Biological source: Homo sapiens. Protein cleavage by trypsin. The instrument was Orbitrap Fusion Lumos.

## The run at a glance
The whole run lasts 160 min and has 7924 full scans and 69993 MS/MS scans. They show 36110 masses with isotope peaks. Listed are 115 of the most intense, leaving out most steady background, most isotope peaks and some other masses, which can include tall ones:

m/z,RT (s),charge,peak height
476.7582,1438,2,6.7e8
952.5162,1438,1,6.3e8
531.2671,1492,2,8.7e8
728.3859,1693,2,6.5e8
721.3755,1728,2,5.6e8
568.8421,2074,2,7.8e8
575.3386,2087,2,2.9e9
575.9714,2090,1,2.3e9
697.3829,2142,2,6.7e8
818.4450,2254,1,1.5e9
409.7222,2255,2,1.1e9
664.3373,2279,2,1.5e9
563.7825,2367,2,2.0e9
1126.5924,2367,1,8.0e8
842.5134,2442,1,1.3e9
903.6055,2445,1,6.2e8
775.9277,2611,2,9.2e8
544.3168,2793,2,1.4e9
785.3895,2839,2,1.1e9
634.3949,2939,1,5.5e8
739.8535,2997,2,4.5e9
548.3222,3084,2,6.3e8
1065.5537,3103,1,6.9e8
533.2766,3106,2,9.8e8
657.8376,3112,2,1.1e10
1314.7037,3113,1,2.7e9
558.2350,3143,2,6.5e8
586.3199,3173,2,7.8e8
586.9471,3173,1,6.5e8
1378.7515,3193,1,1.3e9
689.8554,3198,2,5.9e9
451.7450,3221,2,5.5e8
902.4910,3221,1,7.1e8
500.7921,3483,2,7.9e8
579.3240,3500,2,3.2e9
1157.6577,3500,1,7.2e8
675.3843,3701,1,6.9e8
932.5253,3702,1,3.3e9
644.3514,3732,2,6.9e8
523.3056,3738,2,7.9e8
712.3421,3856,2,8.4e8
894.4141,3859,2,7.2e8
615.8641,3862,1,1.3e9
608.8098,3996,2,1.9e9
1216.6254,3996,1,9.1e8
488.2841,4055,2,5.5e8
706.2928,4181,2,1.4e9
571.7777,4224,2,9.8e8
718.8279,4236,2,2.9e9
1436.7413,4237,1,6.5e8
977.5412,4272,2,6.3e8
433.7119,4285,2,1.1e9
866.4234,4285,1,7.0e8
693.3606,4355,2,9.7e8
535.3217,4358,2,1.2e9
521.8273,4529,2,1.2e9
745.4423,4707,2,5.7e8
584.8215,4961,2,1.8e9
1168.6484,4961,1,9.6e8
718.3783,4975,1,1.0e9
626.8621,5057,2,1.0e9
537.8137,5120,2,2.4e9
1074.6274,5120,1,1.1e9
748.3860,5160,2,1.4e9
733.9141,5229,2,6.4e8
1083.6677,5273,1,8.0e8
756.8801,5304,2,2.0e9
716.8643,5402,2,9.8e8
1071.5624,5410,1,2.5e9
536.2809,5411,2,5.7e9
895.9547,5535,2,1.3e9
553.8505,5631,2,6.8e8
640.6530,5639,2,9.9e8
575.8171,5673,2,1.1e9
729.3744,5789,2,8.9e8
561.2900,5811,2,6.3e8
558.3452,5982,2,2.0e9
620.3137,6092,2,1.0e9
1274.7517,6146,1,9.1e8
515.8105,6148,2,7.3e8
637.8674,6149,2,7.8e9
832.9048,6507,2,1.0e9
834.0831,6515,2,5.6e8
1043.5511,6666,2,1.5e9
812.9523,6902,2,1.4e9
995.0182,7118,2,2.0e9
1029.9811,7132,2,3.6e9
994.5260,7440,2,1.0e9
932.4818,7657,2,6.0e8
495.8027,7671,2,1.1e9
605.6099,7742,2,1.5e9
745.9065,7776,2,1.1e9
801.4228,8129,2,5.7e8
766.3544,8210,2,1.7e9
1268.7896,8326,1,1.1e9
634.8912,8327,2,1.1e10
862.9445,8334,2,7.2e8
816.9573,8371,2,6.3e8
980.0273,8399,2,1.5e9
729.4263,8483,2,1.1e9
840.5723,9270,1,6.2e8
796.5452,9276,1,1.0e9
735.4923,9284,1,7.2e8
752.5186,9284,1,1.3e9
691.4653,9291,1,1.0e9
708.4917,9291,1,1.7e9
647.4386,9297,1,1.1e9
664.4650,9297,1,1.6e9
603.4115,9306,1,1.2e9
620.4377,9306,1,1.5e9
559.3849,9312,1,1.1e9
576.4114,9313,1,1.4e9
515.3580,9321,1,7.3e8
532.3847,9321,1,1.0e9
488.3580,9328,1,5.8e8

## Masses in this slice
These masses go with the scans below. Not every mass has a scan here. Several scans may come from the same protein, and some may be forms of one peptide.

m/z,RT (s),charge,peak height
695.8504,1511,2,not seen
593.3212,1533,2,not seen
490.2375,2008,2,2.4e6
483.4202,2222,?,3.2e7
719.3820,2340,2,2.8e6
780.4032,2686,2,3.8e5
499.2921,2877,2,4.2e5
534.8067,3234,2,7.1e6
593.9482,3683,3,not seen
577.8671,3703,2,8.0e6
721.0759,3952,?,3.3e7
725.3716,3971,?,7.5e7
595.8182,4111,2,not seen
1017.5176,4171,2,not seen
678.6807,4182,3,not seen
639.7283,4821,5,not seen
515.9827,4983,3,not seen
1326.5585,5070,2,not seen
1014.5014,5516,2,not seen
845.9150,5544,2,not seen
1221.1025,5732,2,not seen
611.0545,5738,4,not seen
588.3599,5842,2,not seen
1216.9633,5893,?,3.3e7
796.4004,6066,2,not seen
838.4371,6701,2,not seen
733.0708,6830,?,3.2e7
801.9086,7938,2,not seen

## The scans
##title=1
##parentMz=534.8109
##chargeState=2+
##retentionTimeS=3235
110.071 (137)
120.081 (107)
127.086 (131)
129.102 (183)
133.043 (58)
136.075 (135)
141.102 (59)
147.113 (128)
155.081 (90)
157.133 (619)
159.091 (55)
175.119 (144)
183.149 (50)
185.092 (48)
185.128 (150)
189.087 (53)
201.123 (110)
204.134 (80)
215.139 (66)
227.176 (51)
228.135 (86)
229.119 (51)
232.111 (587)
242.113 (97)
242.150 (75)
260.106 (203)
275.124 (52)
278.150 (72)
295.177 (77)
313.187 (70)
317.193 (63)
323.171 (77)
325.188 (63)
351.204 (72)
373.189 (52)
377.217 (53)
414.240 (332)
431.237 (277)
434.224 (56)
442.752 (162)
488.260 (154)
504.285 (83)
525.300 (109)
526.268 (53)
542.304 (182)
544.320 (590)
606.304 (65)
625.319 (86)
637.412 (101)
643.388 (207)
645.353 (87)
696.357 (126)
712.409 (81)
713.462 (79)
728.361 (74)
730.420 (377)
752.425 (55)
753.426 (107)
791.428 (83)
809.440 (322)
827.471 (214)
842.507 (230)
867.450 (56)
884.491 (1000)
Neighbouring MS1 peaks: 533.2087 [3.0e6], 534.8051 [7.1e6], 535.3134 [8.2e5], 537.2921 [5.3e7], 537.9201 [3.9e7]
What each peak is: y9+ (884.491); a2+ (157.133); y5+ (544.320); y7+ (730.420); y8++ (414.240); y4+ (431.237); y8+ (827.471); y6+ (643.388); y9++ (442.752); b2+ (185.128); y1+ (175.119); int. GP-CO (127.086); b6+ (525.300); int. GPS (242.113); int. GP (155.081); int. LN (228.135); y7-H2O+ (712.409); b3+ (242.150); y3+ (317.193); b8+ (752.425); int. PS (185.092)
Hits:
  AIGPSVLNAAR	99%
Source protein: Isoleucine--tRNA ligase, mitochondrial (IARS2, Q9NSE4)

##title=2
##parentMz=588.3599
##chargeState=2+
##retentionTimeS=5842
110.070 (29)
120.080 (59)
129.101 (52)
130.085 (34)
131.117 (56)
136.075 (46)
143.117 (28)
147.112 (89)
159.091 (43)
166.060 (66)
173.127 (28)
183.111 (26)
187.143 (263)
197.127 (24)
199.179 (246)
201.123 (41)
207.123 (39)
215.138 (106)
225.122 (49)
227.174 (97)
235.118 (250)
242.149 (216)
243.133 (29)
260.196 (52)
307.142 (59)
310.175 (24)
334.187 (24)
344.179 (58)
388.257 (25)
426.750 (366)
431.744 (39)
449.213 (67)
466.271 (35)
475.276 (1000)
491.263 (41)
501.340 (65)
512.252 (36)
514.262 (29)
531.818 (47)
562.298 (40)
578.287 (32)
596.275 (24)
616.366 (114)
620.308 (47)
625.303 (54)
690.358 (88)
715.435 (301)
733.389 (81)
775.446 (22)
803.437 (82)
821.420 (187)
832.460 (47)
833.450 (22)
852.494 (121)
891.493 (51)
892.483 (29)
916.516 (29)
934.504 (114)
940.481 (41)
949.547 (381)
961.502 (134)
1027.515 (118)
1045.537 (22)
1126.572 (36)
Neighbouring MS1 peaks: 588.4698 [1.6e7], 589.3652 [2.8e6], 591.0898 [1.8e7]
What each peak is: y8++ (475.276); y8+ (949.547); y7++ (426.750); y6+ (715.435); int. PH (235.118); a2+ (199.179); int. IQ (242.149); y7+ (852.494); y5+ (616.366); b2+ (227.174); y1+ (147.112); int. PHVDIQ (690.358); int. PHVD (449.213); y4+ (501.340); y1-H2O+ (129.101); y2+ (260.196); y9++ (531.818); int. PHVDI (562.298); int. PH-CO (207.123); y8-H2O++ (466.271); y1-NH3+ (130.085); b8+ (916.516); immonium H (110.070); y3+ (388.257); int. PHV (334.187)
Hits:
  ILPHVDIQLK	99%
Source protein: Isocitrate dehydrogenase [NADP], mitochondrial (IDH2, P48735)

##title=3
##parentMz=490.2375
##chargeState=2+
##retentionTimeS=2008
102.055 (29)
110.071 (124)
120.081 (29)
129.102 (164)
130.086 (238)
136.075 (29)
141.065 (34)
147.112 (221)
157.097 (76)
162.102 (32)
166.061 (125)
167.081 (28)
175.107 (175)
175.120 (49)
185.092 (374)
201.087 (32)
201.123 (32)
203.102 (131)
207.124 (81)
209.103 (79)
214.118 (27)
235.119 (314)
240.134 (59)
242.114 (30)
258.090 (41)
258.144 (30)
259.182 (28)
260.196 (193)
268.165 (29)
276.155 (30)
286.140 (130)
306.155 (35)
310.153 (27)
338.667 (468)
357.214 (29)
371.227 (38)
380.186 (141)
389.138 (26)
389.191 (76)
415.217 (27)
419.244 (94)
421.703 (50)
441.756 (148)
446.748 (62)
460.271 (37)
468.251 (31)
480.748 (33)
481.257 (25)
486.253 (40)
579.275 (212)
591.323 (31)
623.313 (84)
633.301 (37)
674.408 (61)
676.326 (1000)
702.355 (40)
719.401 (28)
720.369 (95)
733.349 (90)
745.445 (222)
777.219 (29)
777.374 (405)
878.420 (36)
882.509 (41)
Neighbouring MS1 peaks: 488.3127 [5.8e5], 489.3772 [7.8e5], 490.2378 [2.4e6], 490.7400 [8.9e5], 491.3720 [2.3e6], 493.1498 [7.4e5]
What each peak is: y5+ (676.326); y5++ (338.667); y6+ (777.374); b2-H2O+ (185.092); y4+ (579.275); a2+ (175.107); y6-H2O++ (380.186); b2+ (203.102); b3-H2O+ (286.140); y3+ (419.244); y6++ (389.191); y1+ (175.120); int. PC[Carbamidomethyl] (258.090); y7+ (878.420); a3+ (276.155)
Hits:
  TTTPC[Carbamidomethyl]MLR	99%
Source protein: NADH dehydrogenase [ubiquinone] flavoprotein 2, mitochondrial (NDUFV2, P19404)

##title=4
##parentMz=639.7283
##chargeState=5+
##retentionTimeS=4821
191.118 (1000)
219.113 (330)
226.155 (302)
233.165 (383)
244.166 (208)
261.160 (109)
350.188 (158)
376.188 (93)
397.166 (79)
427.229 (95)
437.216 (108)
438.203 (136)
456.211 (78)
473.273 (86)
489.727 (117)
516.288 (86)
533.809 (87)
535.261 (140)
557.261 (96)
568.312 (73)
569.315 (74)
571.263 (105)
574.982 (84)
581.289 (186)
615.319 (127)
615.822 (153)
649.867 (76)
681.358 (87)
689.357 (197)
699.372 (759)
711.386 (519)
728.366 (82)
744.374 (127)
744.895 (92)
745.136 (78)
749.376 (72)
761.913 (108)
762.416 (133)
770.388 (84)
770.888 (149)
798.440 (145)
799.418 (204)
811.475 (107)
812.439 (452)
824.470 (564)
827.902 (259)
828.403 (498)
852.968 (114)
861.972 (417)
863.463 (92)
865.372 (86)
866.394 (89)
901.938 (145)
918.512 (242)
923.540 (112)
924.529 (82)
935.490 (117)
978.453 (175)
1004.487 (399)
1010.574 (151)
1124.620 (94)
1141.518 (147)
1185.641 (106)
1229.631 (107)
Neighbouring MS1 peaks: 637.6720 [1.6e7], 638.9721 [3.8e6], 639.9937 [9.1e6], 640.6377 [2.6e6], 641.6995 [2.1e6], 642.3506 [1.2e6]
What each peak is: a2+ (191.118); y7+ (699.372); b15-NH3++ (828.403); y15++ (812.439); y16++ (861.972); int. FL-CO (233.165); b2+ (219.113); y2-H2O+ (226.155); b15-H2O++ (827.902); y17++ (918.512); y2+ (244.166); y22+++ (799.418); y7++ (350.188); y8+ (798.440); y14++ iso1 (762.416); y9+ (935.490); y16-H2O++ (852.968); int. FL (261.160); y14++ (761.913); y11+ (1185.641); y7-H2O+ (681.358); y5+ (473.273); y10-NH3++ (516.288); y16+++ (574.982); b6+ (728.366); int. MQH (397.166); int. PEGAT (456.211); y12++ (649.867)
Hits:
  AFLMQHAPANDYLVTSHIHLHVPEGATPK	99%
Source protein: Lon protease homolog, mitochondrial (LONP1, P36776)

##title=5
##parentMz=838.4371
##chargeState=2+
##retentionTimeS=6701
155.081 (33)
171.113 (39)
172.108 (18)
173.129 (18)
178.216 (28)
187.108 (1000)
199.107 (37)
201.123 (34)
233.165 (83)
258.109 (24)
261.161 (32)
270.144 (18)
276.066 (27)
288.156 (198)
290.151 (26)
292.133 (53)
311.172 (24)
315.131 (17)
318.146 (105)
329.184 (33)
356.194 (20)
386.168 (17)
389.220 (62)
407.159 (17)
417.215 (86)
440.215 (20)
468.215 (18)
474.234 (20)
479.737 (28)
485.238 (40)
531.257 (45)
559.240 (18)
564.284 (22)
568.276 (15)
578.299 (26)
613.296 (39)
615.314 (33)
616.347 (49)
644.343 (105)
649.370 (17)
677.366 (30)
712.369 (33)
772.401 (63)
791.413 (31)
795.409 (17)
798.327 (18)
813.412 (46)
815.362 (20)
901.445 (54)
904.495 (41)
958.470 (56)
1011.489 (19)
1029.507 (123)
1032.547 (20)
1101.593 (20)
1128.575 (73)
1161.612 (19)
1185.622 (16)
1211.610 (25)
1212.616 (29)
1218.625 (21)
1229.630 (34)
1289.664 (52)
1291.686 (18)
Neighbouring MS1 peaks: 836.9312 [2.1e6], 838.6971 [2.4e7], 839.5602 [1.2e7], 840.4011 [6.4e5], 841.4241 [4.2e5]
What each peak is: y2+ (187.108); y3+ (288.156); int. PGY (318.146); int. PGYV (417.215); a2+ (233.165); b13+ (1289.664); int. PGYVGG (531.257); b9+ (904.495); int. GI (171.113); int. TP (199.107); int. VT (201.123); int. GAVT (329.184); int. PG (155.081); b2+ (261.161); b8+ (791.413); b6+ (677.366); b5+ (578.299); int. QE (258.109); b12+ (1218.625); int. GGIQ (356.194); int. PGYVG (474.234); b10+ (1032.547); b11+ (1161.612); int. VT-CO (173.129); y3-H2O+ (270.144); int. QEG (315.131); a6+ (649.370); int. QEGA (386.168)
Hits:
  FLPGYVGGIQEGAVTPA	99%
Source protein: 7-dehydrocholesterol reductase (DHCR7, Q9UBM7)

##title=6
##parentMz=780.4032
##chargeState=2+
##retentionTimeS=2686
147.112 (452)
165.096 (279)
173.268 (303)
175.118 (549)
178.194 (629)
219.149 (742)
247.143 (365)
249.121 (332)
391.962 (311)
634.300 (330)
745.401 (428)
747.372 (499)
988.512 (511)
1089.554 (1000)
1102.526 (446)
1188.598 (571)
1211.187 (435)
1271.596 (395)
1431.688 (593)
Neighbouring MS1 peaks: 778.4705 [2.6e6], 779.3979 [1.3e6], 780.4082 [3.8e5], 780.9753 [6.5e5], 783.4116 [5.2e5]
What each peak is: y9+ (1089.554); y12+ (1431.688); y10+ (1188.598); y1+ (175.118); y8+ (988.512); y6+ (747.372)
Hits:
  KDQVTQLSQELDR	99%
Source protein: Progesterone-induced-blocking factor 1 (PIBF1, Q8WXW3)

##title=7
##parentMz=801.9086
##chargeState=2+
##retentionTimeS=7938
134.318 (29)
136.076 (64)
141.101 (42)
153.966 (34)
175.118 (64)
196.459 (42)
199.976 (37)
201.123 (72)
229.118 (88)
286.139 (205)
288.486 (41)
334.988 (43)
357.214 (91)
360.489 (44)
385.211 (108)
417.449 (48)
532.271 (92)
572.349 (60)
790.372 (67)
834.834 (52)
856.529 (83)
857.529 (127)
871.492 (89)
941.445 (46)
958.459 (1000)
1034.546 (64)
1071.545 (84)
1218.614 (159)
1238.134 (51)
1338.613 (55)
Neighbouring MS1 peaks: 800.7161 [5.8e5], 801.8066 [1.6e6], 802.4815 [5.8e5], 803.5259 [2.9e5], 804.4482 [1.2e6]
What each peak is: y9+ (958.459); b3+ (286.139); y11+ (1218.614); b4+ (385.211); a4+ (357.214); b2+ (229.118); y10+ (1071.545); a2+ (201.123); y7+ (790.372); y1+ (175.118)
Hits:
  DLGVFIPAPMAQGMR	99%
Source protein: Eukaryotic translation initiation factor 4 gamma 2 (EIF4G2, P78344)

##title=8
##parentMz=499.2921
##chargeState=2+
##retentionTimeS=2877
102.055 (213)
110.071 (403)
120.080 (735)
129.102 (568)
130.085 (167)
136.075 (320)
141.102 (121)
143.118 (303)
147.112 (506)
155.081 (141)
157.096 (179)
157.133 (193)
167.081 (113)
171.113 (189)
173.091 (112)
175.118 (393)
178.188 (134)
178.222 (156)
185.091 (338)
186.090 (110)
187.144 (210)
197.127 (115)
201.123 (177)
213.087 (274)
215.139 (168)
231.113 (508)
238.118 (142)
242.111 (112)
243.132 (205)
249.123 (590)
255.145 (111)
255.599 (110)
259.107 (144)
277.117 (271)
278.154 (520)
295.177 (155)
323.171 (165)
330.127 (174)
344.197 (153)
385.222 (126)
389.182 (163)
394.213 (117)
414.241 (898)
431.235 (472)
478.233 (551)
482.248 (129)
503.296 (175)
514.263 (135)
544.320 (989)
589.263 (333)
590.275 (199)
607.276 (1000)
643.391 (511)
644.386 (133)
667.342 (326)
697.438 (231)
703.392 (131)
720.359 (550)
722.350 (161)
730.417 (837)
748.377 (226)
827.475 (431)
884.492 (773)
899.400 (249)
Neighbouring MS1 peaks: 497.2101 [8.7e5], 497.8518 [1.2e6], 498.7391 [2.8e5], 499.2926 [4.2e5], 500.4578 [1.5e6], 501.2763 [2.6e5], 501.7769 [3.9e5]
Compared with scan 1, this peptide measures about 71.04 Da lighter. The peaks in common include that scan's y1+, y4+, y5+, y6+, y7+, y8+, y8++ and y9+. Moved by the same mass: that scan's b3+ to 171.113 (b2+ here).
What each peak is: y5+ (544.320); y8++ (414.241); y7+ (730.417); y9+ (884.492); y6+ (643.391); y4+ (431.235); y8+ (827.475); y1+ (175.118); a2+ (143.118); b2+ (171.113); int. GPS (242.111)
Hits:
  IGPSVLNAAR	99%
Source protein: Isoleucine--tRNA ligase, mitochondrial (IARS2, Q9NSE4)

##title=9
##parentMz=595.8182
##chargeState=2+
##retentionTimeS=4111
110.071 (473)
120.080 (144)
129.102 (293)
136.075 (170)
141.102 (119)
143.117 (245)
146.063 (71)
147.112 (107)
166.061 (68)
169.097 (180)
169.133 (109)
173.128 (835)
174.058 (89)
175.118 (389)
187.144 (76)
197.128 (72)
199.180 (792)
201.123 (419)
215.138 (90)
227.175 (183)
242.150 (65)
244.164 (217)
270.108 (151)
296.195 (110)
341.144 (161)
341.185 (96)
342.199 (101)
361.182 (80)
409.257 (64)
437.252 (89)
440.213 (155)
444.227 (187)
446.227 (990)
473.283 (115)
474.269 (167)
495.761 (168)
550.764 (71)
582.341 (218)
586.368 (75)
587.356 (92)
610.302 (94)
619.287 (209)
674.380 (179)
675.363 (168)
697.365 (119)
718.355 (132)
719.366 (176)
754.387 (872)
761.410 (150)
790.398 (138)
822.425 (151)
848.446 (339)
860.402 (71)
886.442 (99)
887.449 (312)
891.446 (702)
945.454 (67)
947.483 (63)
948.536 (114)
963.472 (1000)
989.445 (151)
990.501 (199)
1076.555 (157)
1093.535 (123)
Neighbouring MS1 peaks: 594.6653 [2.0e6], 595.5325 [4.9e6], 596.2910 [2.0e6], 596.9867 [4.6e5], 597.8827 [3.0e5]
What each peak is: y7++ (446.227); y6+ (754.387); a2+ (173.128); y7+ (891.446); immonium H (110.071); b2+ (201.123); y1+ (175.118); y4+ (582.341); y8++ (495.761); immonium F (120.080); y5+ (697.365); b4+ (437.252); a4+ (409.257)
Hits:
  SLVHGDFFIR	99%
Source protein: Acyl-CoA:lysophosphatidylglycerol acyltransferase 1 (LPGAT1, Q92604)

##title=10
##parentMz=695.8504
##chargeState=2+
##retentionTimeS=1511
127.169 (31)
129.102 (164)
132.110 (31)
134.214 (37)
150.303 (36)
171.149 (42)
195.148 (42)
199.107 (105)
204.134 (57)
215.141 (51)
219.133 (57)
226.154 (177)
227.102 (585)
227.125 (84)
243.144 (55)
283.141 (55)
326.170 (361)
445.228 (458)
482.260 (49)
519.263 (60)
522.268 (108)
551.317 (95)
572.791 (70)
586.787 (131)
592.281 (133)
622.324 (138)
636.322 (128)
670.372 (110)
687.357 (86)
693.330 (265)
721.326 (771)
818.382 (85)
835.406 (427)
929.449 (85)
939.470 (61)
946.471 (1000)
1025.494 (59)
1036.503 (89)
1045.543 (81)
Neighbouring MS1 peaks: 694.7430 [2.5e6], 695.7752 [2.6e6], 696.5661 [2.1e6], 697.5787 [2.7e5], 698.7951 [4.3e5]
What each peak is: b8+ (946.471); b6+ (721.326); int. EP (227.102); y4+ (445.228); int. PEV (326.170); a6+ (693.330); int. PK (226.154); b5+ (592.281); b10++ (586.787); b11++ (636.322); y6+ (670.372); b9++ (522.268); int. EP-CO (199.107); int. PKPEV (551.317); b8-NH3+ (929.449); b7+ (818.382); y2+ (219.133)
Hits:
  RASYNEPKPEVT	99%
Source protein: Testis-expressed protein 2 (TEX2, Q8IWB9)

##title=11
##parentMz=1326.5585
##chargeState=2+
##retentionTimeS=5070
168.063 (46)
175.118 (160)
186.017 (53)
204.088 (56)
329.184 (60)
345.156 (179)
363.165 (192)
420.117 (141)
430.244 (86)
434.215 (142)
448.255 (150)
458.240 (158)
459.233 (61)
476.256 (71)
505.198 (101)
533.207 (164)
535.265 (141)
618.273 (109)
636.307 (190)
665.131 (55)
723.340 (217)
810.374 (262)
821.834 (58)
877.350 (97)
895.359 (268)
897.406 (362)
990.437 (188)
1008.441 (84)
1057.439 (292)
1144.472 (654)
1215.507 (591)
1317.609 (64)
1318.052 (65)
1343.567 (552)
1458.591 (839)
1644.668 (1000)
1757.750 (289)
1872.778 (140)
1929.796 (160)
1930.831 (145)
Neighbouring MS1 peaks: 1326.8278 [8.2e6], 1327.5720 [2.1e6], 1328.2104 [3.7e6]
What each peak is: y14+ (1644.668); y13+ (1458.591); y10+ (1144.472); y11+ (1215.507); y12+ (1343.567); y8+ (897.406); y9+ (1057.439); y15+ (1757.750); b9+ (895.359); y7+ (810.374); y6+ (723.340); b4+ (363.165); y5+ (636.307); b10-H2O+ (990.437); b4-H2O+ (345.156); y1+ (175.118); b5-H2O+ (458.240); y3+ (434.215); y4+ (535.265); int. C[Carbamidomethyl]SGD (420.117); y16+ (1872.778); b6-H2O+ (618.273); b9-H2O+ (877.350); b10+ (1008.441); prec-NH3++ (1318.052)
Hits:
  FGGTIC[Carbamidomethyl]SGDIWDQASC[Carbamidomethyl]SSSTTC[Carbamidomethyl]VR	99%
Source protein: Complement component C8 alpha chain (C8A, P07357)

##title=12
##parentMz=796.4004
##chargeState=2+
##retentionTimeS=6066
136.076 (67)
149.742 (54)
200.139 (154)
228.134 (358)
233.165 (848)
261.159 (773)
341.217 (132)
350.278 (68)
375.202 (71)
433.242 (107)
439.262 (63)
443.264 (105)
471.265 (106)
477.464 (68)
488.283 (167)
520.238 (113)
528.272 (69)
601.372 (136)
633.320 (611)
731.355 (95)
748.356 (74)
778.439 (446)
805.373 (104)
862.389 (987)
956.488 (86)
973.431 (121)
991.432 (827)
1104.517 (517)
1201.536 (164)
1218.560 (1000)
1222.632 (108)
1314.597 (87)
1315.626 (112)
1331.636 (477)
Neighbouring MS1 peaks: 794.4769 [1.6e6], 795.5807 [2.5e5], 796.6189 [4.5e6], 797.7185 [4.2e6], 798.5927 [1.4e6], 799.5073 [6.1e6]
What each peak is: y11+ (1218.560); y8+ (862.389); a2+ (233.165); y9+ (991.432); b2+ (261.159); y5+ (633.320); y10+ (1104.517); y12+ (1331.636); int. IN (228.134); b4+ (488.283); y11-NH3+ (1201.536); int. IN-CO (200.139); b5+ (601.372); int. LIN (341.217); y9-H2O+ (973.431); y4+ (520.238); b4-NH3+ (471.265); y7+ (805.373); y6+ (748.356)
Hits:
  FLINLEGGDIREES	99%
Source protein: Isoleucine--tRNA ligase, mitochondrial (IARS2, Q9NSE4)

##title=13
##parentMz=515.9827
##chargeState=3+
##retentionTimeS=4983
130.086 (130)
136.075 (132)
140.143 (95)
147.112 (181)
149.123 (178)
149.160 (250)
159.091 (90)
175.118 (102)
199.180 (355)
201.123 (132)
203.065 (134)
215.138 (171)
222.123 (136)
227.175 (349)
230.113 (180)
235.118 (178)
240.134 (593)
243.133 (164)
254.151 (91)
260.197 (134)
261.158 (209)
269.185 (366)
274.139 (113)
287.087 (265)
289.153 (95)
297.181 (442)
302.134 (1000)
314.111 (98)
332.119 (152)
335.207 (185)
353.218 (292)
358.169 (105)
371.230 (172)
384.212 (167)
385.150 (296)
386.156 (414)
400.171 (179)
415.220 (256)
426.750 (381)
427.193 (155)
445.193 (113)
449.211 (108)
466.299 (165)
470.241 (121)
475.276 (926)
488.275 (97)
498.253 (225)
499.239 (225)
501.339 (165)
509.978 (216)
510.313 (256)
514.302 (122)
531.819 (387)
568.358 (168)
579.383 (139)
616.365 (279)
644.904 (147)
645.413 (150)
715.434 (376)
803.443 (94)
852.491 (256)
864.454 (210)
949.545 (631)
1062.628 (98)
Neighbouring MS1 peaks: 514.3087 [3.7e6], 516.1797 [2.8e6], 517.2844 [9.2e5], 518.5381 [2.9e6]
Compared with scan 2, this peptide measures about 370.22 Da heavier. The peaks in common include scan 2's y4+, y5+, y6+, y7+, y7++, y8+, y8++ and y9++.
What each peak is: y8++ (475.276); y8+ (949.545); b2-H2O+ (240.134); y9++ (531.819); y7++ (426.750); y6+ (715.434); int. LI-CO (199.180); int. LI (227.175); b3-H2O+ (353.218); y5+ (616.365); prec-NH3+++ (510.313); y7+ (852.491); prec-H2O+++ (509.978); y1+ (147.112); int. PH (235.118); b3+ (371.230); y4+ (501.339); b4-H2O+ (466.299); y11++ (644.904); b5-H2O+ (579.383); y2+ (260.197); y1-NH3+ (130.086); b9-H2O++ (514.302); int. PHVD (449.211); y9+ (1062.628)
Hits:
  EKLILPHVDIQLK	99%
Source protein: Isocitrate dehydrogenase [NADP], mitochondrial (IDH2, P48735)

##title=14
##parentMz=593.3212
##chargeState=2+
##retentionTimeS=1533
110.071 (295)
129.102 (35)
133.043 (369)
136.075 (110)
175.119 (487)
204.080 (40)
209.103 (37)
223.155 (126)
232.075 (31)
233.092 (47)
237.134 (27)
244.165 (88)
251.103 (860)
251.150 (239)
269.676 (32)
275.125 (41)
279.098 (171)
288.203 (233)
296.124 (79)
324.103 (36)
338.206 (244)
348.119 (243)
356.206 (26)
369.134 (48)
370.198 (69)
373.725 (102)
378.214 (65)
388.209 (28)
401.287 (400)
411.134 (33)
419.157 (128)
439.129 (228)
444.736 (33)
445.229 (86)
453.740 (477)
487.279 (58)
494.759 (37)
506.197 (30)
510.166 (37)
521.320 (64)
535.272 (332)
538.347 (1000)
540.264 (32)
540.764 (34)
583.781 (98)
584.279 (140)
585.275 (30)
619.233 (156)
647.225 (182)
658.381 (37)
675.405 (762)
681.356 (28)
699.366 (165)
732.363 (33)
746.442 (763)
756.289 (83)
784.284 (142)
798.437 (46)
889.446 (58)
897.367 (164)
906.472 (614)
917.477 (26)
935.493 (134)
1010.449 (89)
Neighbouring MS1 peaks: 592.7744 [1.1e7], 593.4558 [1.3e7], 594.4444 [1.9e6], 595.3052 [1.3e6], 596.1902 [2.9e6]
Against scan 4, this peptide measures about 2008.98 Da lighter. The peaks in common include that scan's y2+, y7+, y8+ and y9+.
What each peak is: immonium H (110.071); b2+ (251.150); y7+ (699.366); y9+ (935.493); a2+ (223.155); y2+ (244.165); b3-H2O+ (370.198); b4+ (487.279); y8+ (798.437); y1-H2O+ (129.102); b3+ (388.209); y7-H2O+ (681.356); y9-H2O+ (917.477)
Hits:
  HLHVPEGATPK	55%
Source protein: Lon protease homolog, mitochondrial (LONP1, P36776), if the peptide is right

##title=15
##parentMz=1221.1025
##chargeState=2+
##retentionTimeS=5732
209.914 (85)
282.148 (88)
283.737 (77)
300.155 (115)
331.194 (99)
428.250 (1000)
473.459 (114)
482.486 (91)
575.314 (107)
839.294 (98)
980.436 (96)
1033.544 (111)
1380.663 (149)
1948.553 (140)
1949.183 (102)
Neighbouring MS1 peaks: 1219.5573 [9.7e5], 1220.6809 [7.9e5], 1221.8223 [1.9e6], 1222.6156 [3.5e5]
What each peak is: y4+ (428.250); y12+ (1380.663); y5+ (575.314); y3+ (331.194)
Hits:
  FVEKEDLLSHFYETGAFPPSK	60%
Source protein: Acyl-CoA:lysophosphatidylglycerol acyltransferase 1 (LPGAT1, Q92604), if the peptide is right

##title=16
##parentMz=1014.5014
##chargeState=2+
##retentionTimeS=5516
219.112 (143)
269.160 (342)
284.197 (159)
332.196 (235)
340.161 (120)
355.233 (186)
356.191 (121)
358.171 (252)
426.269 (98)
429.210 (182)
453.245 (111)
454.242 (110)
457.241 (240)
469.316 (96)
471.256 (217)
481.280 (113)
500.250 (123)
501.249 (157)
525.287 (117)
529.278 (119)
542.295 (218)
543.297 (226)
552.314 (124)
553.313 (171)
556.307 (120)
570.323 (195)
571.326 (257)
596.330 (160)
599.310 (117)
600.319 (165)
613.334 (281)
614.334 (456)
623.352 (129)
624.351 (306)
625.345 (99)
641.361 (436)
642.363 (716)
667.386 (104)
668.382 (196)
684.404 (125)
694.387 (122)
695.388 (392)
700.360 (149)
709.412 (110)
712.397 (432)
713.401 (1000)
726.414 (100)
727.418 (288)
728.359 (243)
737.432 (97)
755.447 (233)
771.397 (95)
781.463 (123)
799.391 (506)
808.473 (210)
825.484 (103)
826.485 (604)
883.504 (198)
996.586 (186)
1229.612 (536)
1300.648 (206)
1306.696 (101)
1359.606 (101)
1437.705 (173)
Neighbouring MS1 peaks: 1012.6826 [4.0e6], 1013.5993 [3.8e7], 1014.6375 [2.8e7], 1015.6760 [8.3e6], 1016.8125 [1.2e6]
What each peak is: y11+ (1229.612); b7+ (799.391); y2+ (269.160); b6+ (728.359); y4+ (457.241); b3+ (332.196); y12+ (1300.648); y13+ (1437.705); a6+ (700.360); b2+ (219.112); y3+ (356.191); y5+ (556.307); b12+ (1359.606); a7+ (771.397)
Hits:
  AFLMQHAPANDYLVTSHI	99%
Source protein: Lon protease homolog, mitochondrial (LONP1, P36776)

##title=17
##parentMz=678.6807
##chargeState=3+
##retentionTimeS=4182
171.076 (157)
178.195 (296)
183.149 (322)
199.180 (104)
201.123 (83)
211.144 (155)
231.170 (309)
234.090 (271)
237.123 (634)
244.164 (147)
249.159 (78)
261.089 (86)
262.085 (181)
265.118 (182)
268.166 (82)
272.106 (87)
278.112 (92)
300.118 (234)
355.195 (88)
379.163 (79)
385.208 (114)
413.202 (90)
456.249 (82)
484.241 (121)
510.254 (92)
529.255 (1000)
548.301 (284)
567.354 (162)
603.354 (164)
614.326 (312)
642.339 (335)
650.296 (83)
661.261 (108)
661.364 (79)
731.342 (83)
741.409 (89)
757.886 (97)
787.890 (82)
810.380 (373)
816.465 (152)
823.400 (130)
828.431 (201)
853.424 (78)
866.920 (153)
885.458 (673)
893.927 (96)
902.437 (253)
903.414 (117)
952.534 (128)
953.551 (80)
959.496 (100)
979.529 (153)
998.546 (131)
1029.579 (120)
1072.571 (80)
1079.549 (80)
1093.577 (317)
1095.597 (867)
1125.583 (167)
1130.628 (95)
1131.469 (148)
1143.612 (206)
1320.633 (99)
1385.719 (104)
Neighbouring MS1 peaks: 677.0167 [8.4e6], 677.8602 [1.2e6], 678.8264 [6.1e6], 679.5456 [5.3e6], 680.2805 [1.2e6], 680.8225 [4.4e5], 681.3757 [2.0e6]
What each peak is: b15++ (810.380); y2+ (231.170); b17++ (902.437); b16++ (866.920); b6+ (661.261); b12+ (1320.633); b17-NH3++ (893.927); b3-H2O+ (272.106)
Hits:
  ASMENQPHSKPLPSDIAVI	85%
Source protein: Fatty acid CoA ligase Acsl3 (ACSL3, O95573)

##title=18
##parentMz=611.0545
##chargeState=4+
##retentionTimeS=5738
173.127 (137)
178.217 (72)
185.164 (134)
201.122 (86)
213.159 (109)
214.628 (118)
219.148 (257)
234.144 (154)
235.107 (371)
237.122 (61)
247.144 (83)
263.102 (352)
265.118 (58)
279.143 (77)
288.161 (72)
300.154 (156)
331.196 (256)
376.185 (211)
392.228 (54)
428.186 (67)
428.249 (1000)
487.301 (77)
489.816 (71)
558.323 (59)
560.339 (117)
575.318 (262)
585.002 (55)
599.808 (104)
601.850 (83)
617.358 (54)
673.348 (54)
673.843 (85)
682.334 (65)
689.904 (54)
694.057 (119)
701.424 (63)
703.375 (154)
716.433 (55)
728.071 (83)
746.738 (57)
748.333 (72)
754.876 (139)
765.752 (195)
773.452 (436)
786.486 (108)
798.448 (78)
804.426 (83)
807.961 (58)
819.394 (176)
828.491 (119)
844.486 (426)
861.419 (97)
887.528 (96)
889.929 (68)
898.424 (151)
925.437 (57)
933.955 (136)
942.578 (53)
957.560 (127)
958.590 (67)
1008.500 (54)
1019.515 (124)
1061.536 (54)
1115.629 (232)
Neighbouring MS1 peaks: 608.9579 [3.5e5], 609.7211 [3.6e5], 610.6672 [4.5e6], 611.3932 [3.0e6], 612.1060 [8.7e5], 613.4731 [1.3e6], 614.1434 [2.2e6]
What each peak is: y4+ (428.249); y5+ (575.318); a2+ (219.148); y3+ (331.196); b3+ (376.185); b13++ (819.394); y7+ (703.375); y2+ (234.144); b15++ (898.424); b12++ (754.876); int. LS-CO (173.127); b16++ (933.955); y4++ (214.628); b10++ (599.808); int. LS (201.122); b11++ iso1 (673.843); y8+ (804.426); b2+ (247.144); y5++ (288.161); b16-NH3++ (925.437); b11++ (673.348)
Hits:
  FVEKEDLLSHFYETGAFPPSK	99%
Source protein: Acyl-CoA:lysophosphatidylglycerol acyltransferase 1 (LPGAT1, Q92604)
Probable co-eluting peptide: DFLAGGVAAAISK, 2+, precursor 610.34. Ions: b2+ (263.102); y6+ (560.339); y8+ (716.433); y9+ (773.452); y10+ (844.486)

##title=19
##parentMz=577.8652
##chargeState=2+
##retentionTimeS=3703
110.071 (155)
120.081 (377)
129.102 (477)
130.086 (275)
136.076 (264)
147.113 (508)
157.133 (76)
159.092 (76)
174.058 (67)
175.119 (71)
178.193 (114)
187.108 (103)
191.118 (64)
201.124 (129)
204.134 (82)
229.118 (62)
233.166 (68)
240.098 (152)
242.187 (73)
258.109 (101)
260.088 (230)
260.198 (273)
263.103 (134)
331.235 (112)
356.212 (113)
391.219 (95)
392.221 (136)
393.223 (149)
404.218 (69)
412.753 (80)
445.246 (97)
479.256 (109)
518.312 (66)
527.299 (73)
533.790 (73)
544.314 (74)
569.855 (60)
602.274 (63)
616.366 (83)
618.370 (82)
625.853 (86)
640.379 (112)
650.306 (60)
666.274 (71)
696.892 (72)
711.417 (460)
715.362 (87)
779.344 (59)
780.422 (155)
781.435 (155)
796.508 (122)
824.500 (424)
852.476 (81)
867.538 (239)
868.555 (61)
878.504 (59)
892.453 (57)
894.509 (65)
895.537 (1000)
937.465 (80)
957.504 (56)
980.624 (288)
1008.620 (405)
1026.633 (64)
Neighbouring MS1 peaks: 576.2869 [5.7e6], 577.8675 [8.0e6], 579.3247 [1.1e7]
What each peak is: b8+ (895.537); y1+ (147.113); y1-H2O+ (129.102); b6+ (711.417); b7+ (824.500); b9+ (1008.620); y9-H2O+ (980.624); y1-NH3+ (130.086); y2+ (260.198); y8-H2O+ (867.538); int. QE-H2O (240.098); a7+ (796.508); b6++ (356.212); y3+ (331.235); b5+ (640.379); int. QE (258.109); b7++ (412.753); b4+ (527.299); y2-H2O+ (242.187); b8-NH3+ (878.504)
Hits:
  RLQELALALK	99%
Source protein: Transmembrane protein 120A (TMEM120A, Q9BXJ8)

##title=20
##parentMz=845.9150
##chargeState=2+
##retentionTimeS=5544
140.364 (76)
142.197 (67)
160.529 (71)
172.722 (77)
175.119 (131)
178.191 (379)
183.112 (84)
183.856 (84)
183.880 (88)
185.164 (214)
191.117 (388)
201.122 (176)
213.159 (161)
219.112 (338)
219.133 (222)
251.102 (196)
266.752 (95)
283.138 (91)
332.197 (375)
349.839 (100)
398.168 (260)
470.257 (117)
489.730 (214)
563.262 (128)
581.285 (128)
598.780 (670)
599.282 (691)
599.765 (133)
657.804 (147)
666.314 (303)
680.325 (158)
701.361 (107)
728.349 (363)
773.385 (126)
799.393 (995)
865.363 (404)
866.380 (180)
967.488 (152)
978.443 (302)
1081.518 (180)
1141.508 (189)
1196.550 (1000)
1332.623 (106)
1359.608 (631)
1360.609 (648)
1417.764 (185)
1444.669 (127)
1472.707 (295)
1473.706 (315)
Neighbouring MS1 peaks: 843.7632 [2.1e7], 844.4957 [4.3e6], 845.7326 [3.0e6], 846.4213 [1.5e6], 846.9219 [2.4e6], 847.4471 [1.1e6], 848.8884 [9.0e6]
Relative to scan 16, this peptide measures about 337.17 Da lighter. The peaks in common include that scan's b2+, b3+, b6+, b7+ and b12+. Moved by the same mass: scan 16's y5+ to 219.133 (y2+ here).
What each peak is: b11+ (1196.550); b7+ (799.393); b11++ iso1 (599.282); b11++ (598.780); b12+ iso1 (1360.609); b12+ (1359.608); a2+ (191.117); b3+ (332.197); b6+ (728.349); b2+ (219.112); b13+ iso1 (1473.706); b13+ (1472.707); int. PAND (398.168); y2+ (219.133); int. LV-CO (185.164); b10+ (1081.518); y2-H2O+ (201.122); int. LV (213.159); y12++ (680.325); b9+ (967.488); int. PAN (283.138)
Hits:
  AFLMQHAPANDYLVT	99%
Source protein: Lon protease homolog, mitochondrial (LONP1, P36776)

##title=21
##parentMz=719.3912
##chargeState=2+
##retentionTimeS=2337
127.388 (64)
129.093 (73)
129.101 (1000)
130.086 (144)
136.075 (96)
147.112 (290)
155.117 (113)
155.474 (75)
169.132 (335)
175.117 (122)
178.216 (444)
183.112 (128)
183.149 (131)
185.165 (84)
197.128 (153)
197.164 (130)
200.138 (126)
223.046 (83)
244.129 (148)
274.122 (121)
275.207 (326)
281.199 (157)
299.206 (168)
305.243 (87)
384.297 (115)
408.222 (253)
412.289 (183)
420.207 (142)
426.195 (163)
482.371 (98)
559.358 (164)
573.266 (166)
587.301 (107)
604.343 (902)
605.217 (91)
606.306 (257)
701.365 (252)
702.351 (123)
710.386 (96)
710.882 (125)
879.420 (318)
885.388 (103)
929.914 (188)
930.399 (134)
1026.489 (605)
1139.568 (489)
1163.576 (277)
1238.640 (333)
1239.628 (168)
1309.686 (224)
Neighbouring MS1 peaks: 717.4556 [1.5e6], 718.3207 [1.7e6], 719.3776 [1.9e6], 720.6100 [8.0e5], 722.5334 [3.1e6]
What each peak is: y1-H2O+ (129.101); y8+ (1026.489); y9+ (1139.568); y10+ (1238.640); y2+ (275.207); y7+ (879.420); y1+ (147.112); b10+ (1163.576); y5+ (606.306); b7-NH3++ (408.222); y11+ (1309.686); b4+ (412.289); b3+ (299.206); b5+ (559.358); b3-H2O+ (281.199); int. DK (244.129); y1-NH3+ (130.086); b2-NH3+ (183.112); b2+ (200.138); prec-NH3++ (710.882); int. C[Carbamidomethyl]L (274.122); a4+ (384.297); prec-H2O++ (710.386)
Hits:
  KAVLFC[Carbamidomethyl]LSEDKK	99%
Source protein: Cofilin-1 (CFL1, P23528)

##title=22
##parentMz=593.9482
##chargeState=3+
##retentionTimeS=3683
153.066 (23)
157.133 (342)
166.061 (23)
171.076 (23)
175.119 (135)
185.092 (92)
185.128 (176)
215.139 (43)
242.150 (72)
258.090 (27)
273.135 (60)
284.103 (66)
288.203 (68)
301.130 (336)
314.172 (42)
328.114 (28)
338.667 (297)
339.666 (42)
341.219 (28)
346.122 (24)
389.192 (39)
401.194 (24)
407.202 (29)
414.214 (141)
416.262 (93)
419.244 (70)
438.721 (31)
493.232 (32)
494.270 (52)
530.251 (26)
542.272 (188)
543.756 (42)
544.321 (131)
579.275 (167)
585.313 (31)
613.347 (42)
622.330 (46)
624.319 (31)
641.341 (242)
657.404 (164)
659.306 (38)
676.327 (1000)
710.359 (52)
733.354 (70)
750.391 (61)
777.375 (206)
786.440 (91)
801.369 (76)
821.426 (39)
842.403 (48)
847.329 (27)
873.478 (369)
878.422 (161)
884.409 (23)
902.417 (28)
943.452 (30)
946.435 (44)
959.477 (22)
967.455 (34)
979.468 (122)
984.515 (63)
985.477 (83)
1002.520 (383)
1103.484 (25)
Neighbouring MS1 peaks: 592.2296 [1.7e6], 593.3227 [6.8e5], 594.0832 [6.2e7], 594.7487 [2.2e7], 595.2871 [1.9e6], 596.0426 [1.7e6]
Compared with scan 3, this peptide measures about 800.36 Da heavier. Recurring here: that scan's y1+, y3+, y4+, y5+, y5++, y6+, y6++ and y7+.
What each peak is: y5+ (676.327); b2+ (301.130); y5++ (338.667); b5+ (641.341); y6+ (777.375); b4+ (542.272); y4+ (579.275); y7+ (878.422); b3+ (414.214); y1+ (175.119); y8+ (979.468); b6+ (801.369); int. IQ (242.150); y3+ (419.244); y2+ (288.203); a2+ (273.135); b9-H2O++ (543.756); a5+ (613.347); y6++ (389.192); y5-NH3+ (659.306); b8-H2O++ (493.232); b5-NH3+ (624.319); int. IQV (341.219); b7+ (902.417); int. PC[Carbamidomethyl] (258.090); b6++ (401.194); b7-H2O+ (884.409)
Hits:
  YHIQVC[Carbamidomethyl]TTTPC[Carbamidomethyl]MLR	99%
Source protein: NADH dehydrogenase [ubiquinone] flavoprotein 2, mitochondrial (NDUFV2, P19404)
Probable co-eluting peptide: VDATEESDLAQQYGVR, 3+, precursor 594.28. Ions: y4+ (494.270); y5+ (622.330); y6+ (750.391); y7+ (821.426); b8+ (847.329)

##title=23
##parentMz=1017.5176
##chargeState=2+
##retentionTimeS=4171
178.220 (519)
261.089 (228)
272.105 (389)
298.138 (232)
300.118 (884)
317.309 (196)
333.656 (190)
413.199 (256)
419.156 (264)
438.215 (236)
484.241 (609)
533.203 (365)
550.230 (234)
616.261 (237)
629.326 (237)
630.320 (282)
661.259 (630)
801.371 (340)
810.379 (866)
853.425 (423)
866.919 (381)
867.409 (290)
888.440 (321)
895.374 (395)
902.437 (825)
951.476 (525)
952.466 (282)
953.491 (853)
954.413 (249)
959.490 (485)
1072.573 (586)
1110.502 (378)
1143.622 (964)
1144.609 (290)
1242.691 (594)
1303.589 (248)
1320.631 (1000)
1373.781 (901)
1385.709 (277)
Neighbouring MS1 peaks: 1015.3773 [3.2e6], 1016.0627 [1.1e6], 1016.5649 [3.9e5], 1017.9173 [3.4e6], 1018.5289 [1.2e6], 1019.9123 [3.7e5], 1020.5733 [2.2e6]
The same neutral mass as scan 17, in a different charge state and at about the same time. Recurring here: scan 17's b6+, b12+, b15++, b16++ and b17++.
What each peak is: b12+ (1320.631); y13+ (1373.781); int. PSD (300.118); b15++ (810.379); b17++ (902.437); b6+ (661.259); int. PSDIA (484.241); b8+ (895.374); b3-H2O+ (272.105); b16++ (866.919); b10+ (1110.502); b5+ (533.203); b15-H2O++ (801.371); b4+ (419.156)
Hits:
  ASMENQPHSKPLPSDIAVI	99%
Source protein: Fatty acid CoA ligase Acsl3 (ACSL3, O95573)

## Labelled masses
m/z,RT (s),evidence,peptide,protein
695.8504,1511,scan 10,RASYNEPKPEVT,TEX2
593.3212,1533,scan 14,HLHVPEGATPK (uncertain),"LONP1, if the peptide is right"
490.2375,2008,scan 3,TTTPC[Carbamidomethyl]MLR,NDUFV2
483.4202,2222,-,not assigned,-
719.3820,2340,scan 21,KAVLFC[Carbamidomethyl]LSEDKK,CFL1
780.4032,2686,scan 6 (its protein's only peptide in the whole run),KDQVTQLSQELDR,PIBF1 (rests on one peptide)
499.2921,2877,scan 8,IGPSVLNAAR,IARS2
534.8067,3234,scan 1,AIGPSVLNAAR,IARS2
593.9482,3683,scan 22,YHIQVC[Carbamidomethyl]TTTPC[Carbamidomethyl]MLR,NDUFV2
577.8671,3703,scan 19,RLQELALALK,TMEM120A
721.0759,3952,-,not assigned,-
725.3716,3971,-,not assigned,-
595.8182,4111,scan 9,SLVHGDFFIR,LPGAT1
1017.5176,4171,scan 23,ASMENQPHSKPLPSDIAVI,ACSL3
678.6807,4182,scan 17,ASMENQPHSKPLPSDIAVI,ACSL3
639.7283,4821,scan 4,AFLMQHAPANDYLVTSHIHLHVPEGATPK,LONP1
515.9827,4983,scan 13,EKLILPHVDIQLK,IDH2
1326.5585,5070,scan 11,FGGTIC[Carbamidomethyl]SGDIWDQASC[Carbamidomethyl]SSSTTC[Carbamidomethyl]VR,C8A
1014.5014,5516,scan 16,AFLMQHAPANDYLVTSHI,LONP1
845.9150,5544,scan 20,AFLMQHAPANDYLVT,LONP1
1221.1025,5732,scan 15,FVEKEDLLSHFYETGAFPPSK (uncertain),"LPGAT1, if the peptide is right"
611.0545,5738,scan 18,FVEKEDLLSHFYETGAFPPSK,LPGAT1
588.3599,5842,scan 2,ILPHVDIQLK,IDH2
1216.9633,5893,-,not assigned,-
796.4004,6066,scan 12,FLINLEGGDIREES,IARS2
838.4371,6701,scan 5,FLPGYVGGIQEGAVTPA,DHCR7
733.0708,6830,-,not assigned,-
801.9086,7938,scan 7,DLGVFIPAPMAQGMR,EIF4G2

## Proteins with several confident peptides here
- Scans 1, 8 and 12: 3 peptides of Isoleucine--tRNA ligase, mitochondrial (IARS2, Q9NSE4). These scans cover residues 710-720 and 960-973 of its 1012 residues.
- Scans 2 and 13: 2 peptides of Isocitrate dehydrogenase [NADP], mitochondrial (IDH2, P48735). These scans cover residues 68-80 of its 452 residues.
- Scans 3 and 22: 2 peptides of NADH dehydrogenase [ubiquinone] flavoprotein 2, mitochondrial (NDUFV2, P19404). These scans cover residues 130-143 of its 249 residues.
- Scans 4, 16 and 20: 3 peptides of Lon protease homolog, mitochondrial (LONP1, P36776). These scans cover residues 823-851 of its 959 residues. Scan 14 may belong here too.
- Scans 9 and 18: 2 peptides of Acyl-CoA:lysophosphatidylglycerol acyltransferase 1 (LPGAT1, Q92604). These scans cover residues 141-150 and 307-327 of its 370 residues. Scan 15 may belong here too.